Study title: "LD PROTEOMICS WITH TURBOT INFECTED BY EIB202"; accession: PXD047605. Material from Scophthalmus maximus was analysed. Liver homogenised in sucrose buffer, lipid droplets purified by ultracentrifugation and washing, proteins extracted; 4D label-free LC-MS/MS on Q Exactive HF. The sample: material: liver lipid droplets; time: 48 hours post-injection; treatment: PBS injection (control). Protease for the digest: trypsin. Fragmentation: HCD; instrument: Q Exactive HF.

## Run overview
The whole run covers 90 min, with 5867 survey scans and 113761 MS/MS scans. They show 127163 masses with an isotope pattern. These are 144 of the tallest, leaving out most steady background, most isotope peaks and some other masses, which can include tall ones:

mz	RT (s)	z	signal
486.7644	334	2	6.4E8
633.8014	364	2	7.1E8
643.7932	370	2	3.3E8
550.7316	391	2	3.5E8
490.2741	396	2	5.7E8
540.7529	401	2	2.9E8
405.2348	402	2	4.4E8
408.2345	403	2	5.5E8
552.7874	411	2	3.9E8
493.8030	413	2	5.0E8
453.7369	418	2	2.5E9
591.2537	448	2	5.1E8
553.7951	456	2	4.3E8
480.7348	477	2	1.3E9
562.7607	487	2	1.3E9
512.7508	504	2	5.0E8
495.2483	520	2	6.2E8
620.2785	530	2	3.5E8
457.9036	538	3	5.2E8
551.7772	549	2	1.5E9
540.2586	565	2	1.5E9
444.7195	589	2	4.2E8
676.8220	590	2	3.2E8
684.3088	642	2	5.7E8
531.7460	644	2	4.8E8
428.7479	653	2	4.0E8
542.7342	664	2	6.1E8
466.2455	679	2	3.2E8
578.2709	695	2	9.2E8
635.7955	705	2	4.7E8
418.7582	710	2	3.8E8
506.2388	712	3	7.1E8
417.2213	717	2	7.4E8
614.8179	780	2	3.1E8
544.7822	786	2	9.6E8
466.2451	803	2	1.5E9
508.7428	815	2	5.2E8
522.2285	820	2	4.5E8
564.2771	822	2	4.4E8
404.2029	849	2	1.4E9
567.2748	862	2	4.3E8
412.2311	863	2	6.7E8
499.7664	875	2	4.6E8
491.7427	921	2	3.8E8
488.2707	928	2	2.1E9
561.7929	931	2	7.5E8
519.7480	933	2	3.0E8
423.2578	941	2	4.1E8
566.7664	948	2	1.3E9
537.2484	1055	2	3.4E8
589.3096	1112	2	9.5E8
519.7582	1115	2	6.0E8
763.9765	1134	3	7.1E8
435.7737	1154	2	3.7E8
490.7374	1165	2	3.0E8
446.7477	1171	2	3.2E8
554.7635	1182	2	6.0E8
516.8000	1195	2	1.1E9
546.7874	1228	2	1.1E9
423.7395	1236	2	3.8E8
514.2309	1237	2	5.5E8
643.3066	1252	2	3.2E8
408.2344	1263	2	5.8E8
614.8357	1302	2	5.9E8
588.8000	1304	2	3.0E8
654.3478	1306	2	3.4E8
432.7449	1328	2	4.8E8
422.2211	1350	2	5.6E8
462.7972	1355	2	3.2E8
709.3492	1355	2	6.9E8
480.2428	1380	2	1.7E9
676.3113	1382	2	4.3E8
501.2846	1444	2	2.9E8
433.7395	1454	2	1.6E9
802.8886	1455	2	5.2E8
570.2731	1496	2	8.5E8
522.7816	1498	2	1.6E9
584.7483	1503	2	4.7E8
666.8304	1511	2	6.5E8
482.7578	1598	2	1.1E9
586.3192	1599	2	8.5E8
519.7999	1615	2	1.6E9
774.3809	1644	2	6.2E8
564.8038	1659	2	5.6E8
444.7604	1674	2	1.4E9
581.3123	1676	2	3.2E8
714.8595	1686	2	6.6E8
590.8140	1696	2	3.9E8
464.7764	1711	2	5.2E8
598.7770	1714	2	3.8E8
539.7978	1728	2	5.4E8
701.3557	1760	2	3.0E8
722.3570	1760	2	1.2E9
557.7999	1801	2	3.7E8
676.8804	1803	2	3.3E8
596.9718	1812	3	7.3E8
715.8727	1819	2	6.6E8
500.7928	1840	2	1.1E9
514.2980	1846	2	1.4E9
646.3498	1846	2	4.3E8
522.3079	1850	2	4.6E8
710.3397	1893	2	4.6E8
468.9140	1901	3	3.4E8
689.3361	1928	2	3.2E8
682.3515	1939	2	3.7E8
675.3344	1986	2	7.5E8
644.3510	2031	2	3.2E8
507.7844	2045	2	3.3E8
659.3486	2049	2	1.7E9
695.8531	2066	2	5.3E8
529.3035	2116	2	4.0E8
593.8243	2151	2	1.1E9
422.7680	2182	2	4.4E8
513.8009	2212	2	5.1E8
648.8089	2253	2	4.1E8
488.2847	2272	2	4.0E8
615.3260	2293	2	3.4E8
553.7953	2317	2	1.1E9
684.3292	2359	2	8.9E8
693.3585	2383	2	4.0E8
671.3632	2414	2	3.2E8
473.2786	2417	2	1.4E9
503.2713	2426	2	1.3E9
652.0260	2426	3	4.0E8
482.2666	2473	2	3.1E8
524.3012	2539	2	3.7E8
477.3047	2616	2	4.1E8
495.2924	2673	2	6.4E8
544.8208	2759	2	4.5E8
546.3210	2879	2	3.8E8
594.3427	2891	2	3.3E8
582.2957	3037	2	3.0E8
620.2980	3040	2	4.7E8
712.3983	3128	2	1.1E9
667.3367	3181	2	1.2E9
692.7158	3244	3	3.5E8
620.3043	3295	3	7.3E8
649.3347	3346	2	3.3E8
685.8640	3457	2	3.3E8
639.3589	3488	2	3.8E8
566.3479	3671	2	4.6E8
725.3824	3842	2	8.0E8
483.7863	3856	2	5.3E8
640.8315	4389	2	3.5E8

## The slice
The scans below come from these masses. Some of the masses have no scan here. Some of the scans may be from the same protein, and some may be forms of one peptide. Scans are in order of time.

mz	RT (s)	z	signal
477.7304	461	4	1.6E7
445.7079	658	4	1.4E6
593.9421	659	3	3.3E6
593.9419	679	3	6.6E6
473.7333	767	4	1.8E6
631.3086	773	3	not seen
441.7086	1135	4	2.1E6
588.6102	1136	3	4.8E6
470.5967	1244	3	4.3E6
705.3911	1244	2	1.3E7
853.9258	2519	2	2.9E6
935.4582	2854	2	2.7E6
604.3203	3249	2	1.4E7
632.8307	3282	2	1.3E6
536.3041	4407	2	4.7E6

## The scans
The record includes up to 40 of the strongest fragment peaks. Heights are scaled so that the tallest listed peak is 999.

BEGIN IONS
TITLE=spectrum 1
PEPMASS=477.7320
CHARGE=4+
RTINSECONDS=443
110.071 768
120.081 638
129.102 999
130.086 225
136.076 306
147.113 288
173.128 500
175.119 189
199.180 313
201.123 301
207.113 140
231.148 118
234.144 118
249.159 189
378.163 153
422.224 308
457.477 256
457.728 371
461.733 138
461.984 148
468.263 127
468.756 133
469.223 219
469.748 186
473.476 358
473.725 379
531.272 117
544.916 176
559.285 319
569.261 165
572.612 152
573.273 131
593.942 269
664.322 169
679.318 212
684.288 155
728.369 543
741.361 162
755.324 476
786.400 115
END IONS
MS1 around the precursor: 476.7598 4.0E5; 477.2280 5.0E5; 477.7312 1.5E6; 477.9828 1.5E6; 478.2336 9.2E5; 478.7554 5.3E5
Candidate sequences: {"KFSAM[+15.9949]HEFQNLHSTSK": "99%"}
From: Glycogen [starch] synthase (SMAX5B_007693, A0A2U9B260)
Fragment assignments:
* 110.071 = H immonium
* 120.081 = F immonium
* 129.102 = y1-H2O
* 130.086 = y1-NH3
* 147.113 = y1
* 234.144 = y2
* 422.224 = y4
* 461.733 = prec-CH4SO^4
* 461.984 = prec-CH4SO^4 isotope
* 473.476 = prec-NH3^4
* 473.725 = prec-NH3^4 isotope
* 531.272 = y9^2
* 544.916 = y14^3
* 559.285 = y5
* 593.942 = y15^3
* 664.322 = y11^2

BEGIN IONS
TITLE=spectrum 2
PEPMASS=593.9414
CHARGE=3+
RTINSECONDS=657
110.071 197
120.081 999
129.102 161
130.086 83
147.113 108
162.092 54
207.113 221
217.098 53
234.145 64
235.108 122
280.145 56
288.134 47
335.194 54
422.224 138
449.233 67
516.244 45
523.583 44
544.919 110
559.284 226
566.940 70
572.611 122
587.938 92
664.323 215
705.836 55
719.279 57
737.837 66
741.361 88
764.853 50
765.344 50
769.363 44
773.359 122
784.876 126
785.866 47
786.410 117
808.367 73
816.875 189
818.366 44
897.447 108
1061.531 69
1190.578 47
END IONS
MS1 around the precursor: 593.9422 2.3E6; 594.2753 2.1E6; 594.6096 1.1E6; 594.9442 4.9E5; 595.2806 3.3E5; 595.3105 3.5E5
Relative to scan 1, this peptide measures about 128.10 Da lighter. The peaks in common include that scan's y1, y2, y4, y5, y11^2 and y14^3.
Candidate sequences: {"FSAM[+15.9949]HEFQNLHSTSK": "99%"}
From: Glycogen [starch] synthase (SMAX5B_007693, A0A2U9B260)
Fragment assignments:
* 110.071 = H immonium
* 120.081 = F immonium
* 129.102 = y1-H2O
* 130.086 = y1-NH3
* 147.113 = y1
* 207.113 = a2
* 217.098 = b2-H2O
* 234.145 = y2
* 235.108 = b2
* 280.145 = y5^2
* 288.134 = b3-H2O
* 335.194 = y3
* 422.224 = y4
* 544.919 = y14^3
* 559.284 = y5
* 572.611 = prec-CH4SO^3
* 587.938 = prec-H2O^3
* 664.323 = y11^2
* 705.836 = y12-CH4SO^2
* 719.279 = b6
* 737.837 = y12^2
* 741.361 = y13-CH4SO^2
* 773.359 = y13^2
* 784.876 = y14-CH4SO^2
* 786.410 = y7
* 816.875 = y14^2
* 897.447 = y8-NH3
* 1061.531 = y9
* 1190.578 = y10

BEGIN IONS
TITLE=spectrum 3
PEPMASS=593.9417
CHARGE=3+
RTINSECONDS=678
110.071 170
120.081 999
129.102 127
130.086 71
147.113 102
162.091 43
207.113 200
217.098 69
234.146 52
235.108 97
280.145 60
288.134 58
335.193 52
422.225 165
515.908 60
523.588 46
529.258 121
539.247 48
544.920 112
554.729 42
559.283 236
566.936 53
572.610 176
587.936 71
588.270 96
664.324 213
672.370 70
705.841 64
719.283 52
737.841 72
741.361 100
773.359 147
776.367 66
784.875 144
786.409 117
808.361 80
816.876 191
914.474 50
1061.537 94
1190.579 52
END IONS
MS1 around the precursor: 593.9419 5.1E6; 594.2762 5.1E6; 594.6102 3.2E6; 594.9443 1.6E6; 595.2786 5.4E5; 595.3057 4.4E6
Same precursor as scan 2 and at about the same time. Recurring here: that scan's y7, y9, y10, y11^2, y12^2, y13^2, y14^2 and y14^3.
Candidate sequences: {"FSAM[+15.9949]HEFQNLHSTSK": "99%"}
From: Glycogen [starch] synthase (SMAX5B_007693, A0A2U9B260)
Fragment assignments:
* 110.071 = H immonium
* 120.081 = F immonium
* 129.102 = y1-H2O
* 130.086 = y1-NH3
* 147.113 = y1
* 207.113 = a2
* 217.098 = b2-H2O
* 234.146 = y2
* 235.108 = b2
* 280.145 = y5^2
* 288.134 = b3-H2O
* 335.193 = y3
* 422.225 = y4
* 515.908 = y13^3
* 544.920 = y14^3
* 554.729 = b9^2
* 559.283 = y5
* 572.610 = prec-CH4SO^3
* 587.936 = prec-H2O^3
* 588.270 = prec-NH3^3
* 664.324 = y11^2
* 672.370 = y6
* 705.841 = y12-CH4SO^2
* 719.283 = b6
* 737.841 = y12^2
* 741.361 = y13-CH4SO^2
* 773.359 = y13^2
* 784.875 = y14-CH4SO^2
* 786.409 = y7
* 816.876 = y14^2
* 914.474 = y8
* 1061.537 = y9
* 1190.579 = y10

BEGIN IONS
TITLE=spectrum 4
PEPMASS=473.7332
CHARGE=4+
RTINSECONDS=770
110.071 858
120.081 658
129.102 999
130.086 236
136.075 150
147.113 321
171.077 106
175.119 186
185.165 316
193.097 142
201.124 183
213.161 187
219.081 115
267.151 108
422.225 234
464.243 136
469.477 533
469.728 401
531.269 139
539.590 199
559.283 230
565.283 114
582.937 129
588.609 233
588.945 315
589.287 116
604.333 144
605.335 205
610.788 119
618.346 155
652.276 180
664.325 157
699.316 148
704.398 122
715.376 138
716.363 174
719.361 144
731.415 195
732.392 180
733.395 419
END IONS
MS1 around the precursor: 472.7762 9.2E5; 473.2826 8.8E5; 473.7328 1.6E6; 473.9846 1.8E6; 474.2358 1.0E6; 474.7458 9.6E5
Compared with scan 1, this peptide measures about 16.00 Da lighter. The peaks in common include scan 1's y1, y4, y5, y9^2 and y11^2. Shifted by that mass, divided by the ion's charge: scan 1's y14^3 to 539.590, y15^3 to 588.609.
Candidate sequences: {"KFSAMHEFQNLHSTSK": "99%"}
From: Glycogen [starch] synthase (SMAX5B_007693, A0A2U9B260)
Fragment assignments:
* 110.071 = H immonium
* 120.081 = F immonium
* 129.102 = y1-H2O
* 130.086 = y1-NH3
* 147.113 = y1
* 422.225 = y4
* 469.477 = prec-NH3^4
* 469.728 = prec-NH3^4 isotope
* 531.269 = y9^2
* 539.590 = y14^3
* 559.283 = y5
* 565.283 = b5
* 588.609 = y15^3
* 588.945 = y15^3 isotope
* 610.788 = b10^2
* 664.325 = y11^2

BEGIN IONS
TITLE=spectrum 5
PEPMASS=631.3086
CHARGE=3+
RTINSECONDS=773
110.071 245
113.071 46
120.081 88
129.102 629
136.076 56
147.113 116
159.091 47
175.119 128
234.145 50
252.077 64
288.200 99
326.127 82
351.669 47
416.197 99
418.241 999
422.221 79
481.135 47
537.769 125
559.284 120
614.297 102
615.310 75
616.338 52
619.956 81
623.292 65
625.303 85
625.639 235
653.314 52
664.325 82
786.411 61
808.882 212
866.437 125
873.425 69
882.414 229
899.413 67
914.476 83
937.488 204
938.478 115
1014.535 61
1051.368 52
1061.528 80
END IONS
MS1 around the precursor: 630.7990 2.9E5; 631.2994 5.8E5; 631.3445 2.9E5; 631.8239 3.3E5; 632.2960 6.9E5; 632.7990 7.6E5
Same neutral mass as scan 4, at another charge and at about the same time. Recurring here: scan 4's y1, y4, y5 and y11^2.
Candidate sequences: {"KFSAMHEFQNLHSTSK": "99%"}
From: Glycogen [starch] synthase (SMAX5B_007693, A0A2U9B260)
Fragment assignments:
* 110.071 = H immonium
* 120.081 = F immonium
* 129.102 = y1-H2O
* 147.113 = y1
* 159.091 = y3-H2O^2
* 234.145 = y2
* 351.669 = b6^2
* 416.197 = b7^2
* 422.221 = y4
* 559.284 = y5
* 625.303 = prec-H2O^3
* 625.639 = prec-NH3^3
* 664.325 = y11^2
* 786.411 = y7
* 808.882 = y14^2
* 882.414 = y15^2
* 914.476 = y8
* 1061.528 = y9

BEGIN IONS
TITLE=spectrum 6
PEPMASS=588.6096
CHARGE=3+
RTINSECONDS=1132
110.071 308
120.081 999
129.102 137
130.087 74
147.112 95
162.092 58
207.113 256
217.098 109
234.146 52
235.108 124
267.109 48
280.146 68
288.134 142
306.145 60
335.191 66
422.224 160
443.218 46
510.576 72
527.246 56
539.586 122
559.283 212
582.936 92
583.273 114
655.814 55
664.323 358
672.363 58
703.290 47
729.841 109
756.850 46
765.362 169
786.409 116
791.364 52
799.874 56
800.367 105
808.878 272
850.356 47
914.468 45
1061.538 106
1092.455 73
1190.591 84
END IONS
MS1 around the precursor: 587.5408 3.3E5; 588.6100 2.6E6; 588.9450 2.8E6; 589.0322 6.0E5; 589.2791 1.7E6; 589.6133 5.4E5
Relative to scan 2, this peptide measures about 16.00 Da lighter. The peaks in common include scan 2's y2, y3, y4, y5, y5^2, y7, y9 and y11^2. Shifted by that mass, divided by the ion's charge: that scan's b6 to 703.290, y12^2 to 729.841, y13^2 to 765.362, y14^2 to 808.878, y14^3 to 539.586.
Candidate sequences: {"FSAMHEFQNLHSTSK": "99%"}
From: Glycogen [starch] synthase (SMAX5B_007693, A0A2U9B260)
Fragment assignments:
* 110.071 = H immonium
* 120.081 = F immonium
* 129.102 = y1-H2O
* 130.087 = y1-NH3
* 147.112 = y1
* 207.113 = a2
* 217.098 = b2-H2O
* 234.146 = y2
* 235.108 = b2
* 267.109 = int HE
* 280.146 = y5^2
* 288.134 = b3-H2O
* 306.145 = b3
* 335.191 = y3
* 422.224 = y4
* 510.576 = y13^3
* 539.586 = y14^3
* 559.283 = y5
* 582.936 = prec-NH3^3
* 583.273 = prec-NH3^3 isotope
* 655.814 = y11-NH3^2
* 664.323 = y11^2
* 672.363 = y6
* 703.290 = b6
* 729.841 = y12^2
* 765.362 = y13^2
* 786.409 = y7
* 799.874 = y14-H2O^2
* 808.878 = y14^2
* 850.356 = b7
* 914.468 = y8
* 1061.538 = y9
* 1092.455 = b9

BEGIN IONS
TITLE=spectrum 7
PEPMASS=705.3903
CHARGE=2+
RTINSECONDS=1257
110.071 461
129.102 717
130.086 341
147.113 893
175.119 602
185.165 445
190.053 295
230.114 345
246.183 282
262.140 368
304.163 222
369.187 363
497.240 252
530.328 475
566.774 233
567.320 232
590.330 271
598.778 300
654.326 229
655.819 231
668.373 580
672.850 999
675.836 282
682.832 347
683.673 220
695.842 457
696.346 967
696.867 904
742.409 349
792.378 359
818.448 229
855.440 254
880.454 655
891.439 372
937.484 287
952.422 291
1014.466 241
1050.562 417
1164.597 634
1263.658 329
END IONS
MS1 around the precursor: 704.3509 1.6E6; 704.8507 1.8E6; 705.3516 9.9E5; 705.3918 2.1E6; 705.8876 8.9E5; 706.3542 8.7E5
Candidate sequences: {"RPDVVTPN[+0.9840]GLNVK": "99%"}
From: Glycogen [starch] synthase (SMAX5B_007693, A0A2U9B260)
Fragment assignments:
* 129.102 = y1-H2O
* 130.086 = y1-NH3
* 147.113 = y1
* 246.183 = y2
* 369.187 = b3
* 530.328 = y5
* 567.320 = b5
* 668.373 = b6
* 696.867 = prec-NH3^2
* 742.409 = y7
* 880.454 = b8
* 937.484 = b9
* 1050.562 = b10
* 1164.597 = b11
* 1263.658 = b12

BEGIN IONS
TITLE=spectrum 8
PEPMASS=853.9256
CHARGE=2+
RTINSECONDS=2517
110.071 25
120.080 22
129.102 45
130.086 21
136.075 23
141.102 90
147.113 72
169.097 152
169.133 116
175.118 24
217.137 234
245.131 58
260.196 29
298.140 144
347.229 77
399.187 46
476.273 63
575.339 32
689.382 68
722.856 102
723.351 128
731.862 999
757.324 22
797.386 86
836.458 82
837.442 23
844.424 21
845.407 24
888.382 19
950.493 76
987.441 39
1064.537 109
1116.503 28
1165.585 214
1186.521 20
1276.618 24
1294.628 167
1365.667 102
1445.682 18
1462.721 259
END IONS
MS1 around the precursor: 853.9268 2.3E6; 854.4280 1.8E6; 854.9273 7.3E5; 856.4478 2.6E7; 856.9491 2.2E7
Candidate sequences: {"IMPAETNNFNVESLK": "99%"}
From: Glycogen [starch] synthase (SMAX5B_007693, A0A2U9B260)
Fragment assignments:
* 120.080 = F immonium
* 129.102 = y1-H2O
* 130.086 = y1-NH3
* 141.102 = int PA-CO
* 147.113 = y1
* 169.097 = int PA
* 217.137 = a2
* 245.131 = b2
* 260.196 = y2
* 298.140 = int PAE
* 347.229 = y3
* 399.187 = int PAET
* 476.273 = y4
* 575.339 = y5
* 689.382 = y6
* 722.856 = y13-H2O^2
* 723.351 = y13-NH3^2
* 731.862 = y13^2
* 797.386 = y14^2
* 836.458 = y7
* 845.407 = prec-NH3^2
* 950.493 = y8
* 1064.537 = y9
* 1165.585 = y10
* 1276.618 = y11-H2O
* 1294.628 = y11
* 1365.667 = y12
* 1445.682 = y13-NH3
* 1462.721 = y13

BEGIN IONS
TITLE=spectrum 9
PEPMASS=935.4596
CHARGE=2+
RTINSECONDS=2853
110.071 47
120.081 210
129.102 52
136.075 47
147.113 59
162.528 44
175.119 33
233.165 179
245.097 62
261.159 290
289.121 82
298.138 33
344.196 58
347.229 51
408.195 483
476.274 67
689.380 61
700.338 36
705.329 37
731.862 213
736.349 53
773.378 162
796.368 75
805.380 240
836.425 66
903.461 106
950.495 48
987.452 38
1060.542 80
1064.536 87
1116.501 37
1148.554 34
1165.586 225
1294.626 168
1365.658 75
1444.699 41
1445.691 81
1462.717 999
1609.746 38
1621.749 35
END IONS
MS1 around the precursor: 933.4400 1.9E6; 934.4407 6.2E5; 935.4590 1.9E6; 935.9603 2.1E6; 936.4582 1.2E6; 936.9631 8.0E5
Compared with scan 8, this peptide measures about 163.07 Da heavier. Recurring here: scan 8's y6, y8, y9, y10, y11, y12, y13 and y13^2. Shifted by that mass: scan 8's b2 to 408.195 (b3 here).
Candidate sequences: {"FIM[+15.9949]PAETNNFNVESLK": "99%"}
From: Glycogen [starch] synthase (SMAX5B_007693, A0A2U9B260)
Fragment assignments:
* 120.081 = F immonium
* 129.102 = y1-H2O
* 147.113 = y1
* 233.165 = a2
* 245.097 = int M[+15.9949]P
* 261.159 = b2
* 298.138 = int PAE
* 344.196 = b3-CH4SO
* 347.229 = y3
* 408.195 = b3
* 476.274 = y4
* 689.380 = y6
* 705.329 = b6
* 731.862 = y13^2
* 773.378 = y14-CH4SO^2
* 796.368 = y14-H2O^2
* 805.380 = y14^2
* 903.461 = prec-CH4SO^2
* 950.495 = y8
* 1064.536 = y9
* 1148.554 = y10-NH3
* 1165.586 = y10
* 1294.626 = y11
* 1365.658 = y12
* 1444.699 = y13-H2O
* 1445.691 = y13-NH3
* 1462.717 = y13
* 1609.746 = y14

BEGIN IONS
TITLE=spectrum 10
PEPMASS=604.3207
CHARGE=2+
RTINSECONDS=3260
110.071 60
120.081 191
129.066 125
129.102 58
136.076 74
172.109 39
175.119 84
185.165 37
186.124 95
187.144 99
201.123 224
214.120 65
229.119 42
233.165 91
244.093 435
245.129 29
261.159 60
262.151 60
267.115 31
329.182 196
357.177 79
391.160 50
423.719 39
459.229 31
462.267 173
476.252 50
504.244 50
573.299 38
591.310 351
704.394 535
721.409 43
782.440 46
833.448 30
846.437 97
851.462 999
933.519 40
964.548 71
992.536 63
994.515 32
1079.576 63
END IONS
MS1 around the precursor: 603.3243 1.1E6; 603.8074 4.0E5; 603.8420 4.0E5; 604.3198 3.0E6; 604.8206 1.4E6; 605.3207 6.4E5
Candidate sequences: {"GADIFLESLSR": "99%"}
From: Glycogen [starch] synthase (SMAX5B_007693, A0A2U9B260)
Fragment assignments:
* 120.081 = F immonium
* 129.066 = b2
* 175.119 = y1
* 201.123 = int SL
* 229.119 = int DI
* 233.165 = int IF-CO
* 244.093 = b3
* 261.159 = int IF
* 262.151 = y2
* 329.182 = a4
* 357.177 = b4
* 462.267 = y4
* 476.252 = a5
* 504.244 = b5
* 573.299 = y5-H2O
* 591.310 = y5
* 704.394 = y6
* 833.448 = y7-H2O
* 851.462 = y7
* 964.548 = y8
* 1079.576 = y9

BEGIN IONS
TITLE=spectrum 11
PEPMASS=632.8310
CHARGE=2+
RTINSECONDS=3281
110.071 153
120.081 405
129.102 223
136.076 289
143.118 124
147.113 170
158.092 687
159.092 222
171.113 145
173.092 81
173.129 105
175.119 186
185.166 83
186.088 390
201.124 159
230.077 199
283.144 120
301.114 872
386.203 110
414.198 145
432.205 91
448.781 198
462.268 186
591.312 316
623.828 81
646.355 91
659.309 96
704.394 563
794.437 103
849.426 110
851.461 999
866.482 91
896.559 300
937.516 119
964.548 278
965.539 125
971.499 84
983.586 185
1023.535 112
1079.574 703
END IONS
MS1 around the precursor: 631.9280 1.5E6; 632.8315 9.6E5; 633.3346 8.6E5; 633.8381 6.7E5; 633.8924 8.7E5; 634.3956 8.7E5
Relative to scan 10, the neutral mass is about 57.02 Da heavier. Recurring here: that scan's y1, y4, y5, y6, y7, y8 and y9. Shifted by that mass: that scan's b2 to 186.088, b3 to 301.114, b4 to 414.198.
Candidate sequences: {"[+57.0215]-GADIFLESLSR": "70%"}
From: Glycogen [starch] synthase (SMAX5B_007693, A0A2U9B260), if the peptide is right
Fragment assignments:
* 120.081 = F immonium
* 158.092 = a2
* 173.129 = int SL-CO
* 175.119 = y1
* 186.088 = b2
* 201.124 = int SL
* 301.114 = b3
* 386.203 = a4
* 414.198 = b4
* 462.268 = y4
* 591.312 = y5
* 623.828 = prec-H2O^2
* 704.394 = y6
* 851.461 = y7
* 964.548 = y8
* 1079.574 = y9

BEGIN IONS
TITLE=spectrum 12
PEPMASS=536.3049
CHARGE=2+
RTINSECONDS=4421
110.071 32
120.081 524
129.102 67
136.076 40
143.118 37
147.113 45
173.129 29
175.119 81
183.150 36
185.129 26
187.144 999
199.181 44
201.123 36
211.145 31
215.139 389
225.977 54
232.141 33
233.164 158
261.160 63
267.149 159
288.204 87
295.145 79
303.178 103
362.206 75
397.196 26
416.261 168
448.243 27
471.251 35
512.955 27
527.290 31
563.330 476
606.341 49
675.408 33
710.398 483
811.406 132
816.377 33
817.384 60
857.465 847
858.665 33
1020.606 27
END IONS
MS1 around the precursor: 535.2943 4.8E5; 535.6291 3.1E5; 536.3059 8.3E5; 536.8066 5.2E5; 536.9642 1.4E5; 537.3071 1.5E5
Candidate sequences: {"TLFFFIAGR": "99%"}
From: Glycogen [starch] synthase (SMAX5B_007693, A0A2U9B260)
Fragment assignments:
* 120.081 = F immonium
* 175.119 = y1
* 185.129 = int IA
* 187.144 = a2
* 215.139 = b2
* 232.141 = y2
* 233.164 = int LF-CO
* 261.160 = int LF
* 267.149 = int FF-CO
* 295.145 = int FF
* 303.178 = y3
* 362.206 = b3
* 416.261 = y4
* 563.330 = y5
* 710.398 = y6
* 857.465 = y7

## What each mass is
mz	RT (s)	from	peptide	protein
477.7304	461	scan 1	KFSAM[+15.9949]HEFQNLHSTSK	Glycogen [starch] synthase (A0A2U9B260)
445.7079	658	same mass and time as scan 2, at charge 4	FSAM[+15.9949]HEFQNLHSTSK	Glycogen [starch] synthase (A0A2U9B260)
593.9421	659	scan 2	FSAM[+15.9949]HEFQNLHSTSK	Glycogen [starch] synthase (A0A2U9B260)
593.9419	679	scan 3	FSAM[+15.9949]HEFQNLHSTSK	Glycogen [starch] synthase (A0A2U9B260)
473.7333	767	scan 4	KFSAMHEFQNLHSTSK	Glycogen [starch] synthase (A0A2U9B260)
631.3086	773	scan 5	KFSAMHEFQNLHSTSK	Glycogen [starch] synthase (A0A2U9B260)
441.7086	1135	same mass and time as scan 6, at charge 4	FSAMHEFQNLHSTSK	Glycogen [starch] synthase (A0A2U9B260)
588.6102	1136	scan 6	FSAMHEFQNLHSTSK	Glycogen [starch] synthase (A0A2U9B260)
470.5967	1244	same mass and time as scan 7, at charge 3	RPDVVTPN[+0.9840]GLNVK	Glycogen [starch] synthase (A0A2U9B260)
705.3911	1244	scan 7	RPDVVTPN[+0.9840]GLNVK	Glycogen [starch] synthase (A0A2U9B260)
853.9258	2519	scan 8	IMPAETNNFNVESLK	Glycogen [starch] synthase (A0A2U9B260)
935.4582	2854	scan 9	FIM[+15.9949]PAETNNFNVESLK	Glycogen [starch] synthase (A0A2U9B260)
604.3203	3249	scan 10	GADIFLESLSR	Glycogen [starch] synthase (A0A2U9B260)
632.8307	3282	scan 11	[+57.0215]-GADIFLESLSR (uncertain)	Glycogen [starch] synthase (A0A2U9B260), if the peptide is right
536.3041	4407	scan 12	TLFFFIAGR	Glycogen [starch] synthase (A0A2U9B260)

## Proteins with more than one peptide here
- Scans 1, 2, 3, 4, 5, 6, 7, 8, 9, 10 and 12: 7 peptides of Glycogen [starch] synthase (SMAX5B_007693, A0A2U9B260). These scans cover residues 275-303, 325-333, 340-350 and 368-383 of its 704 residues. Scan 11 may belong here too.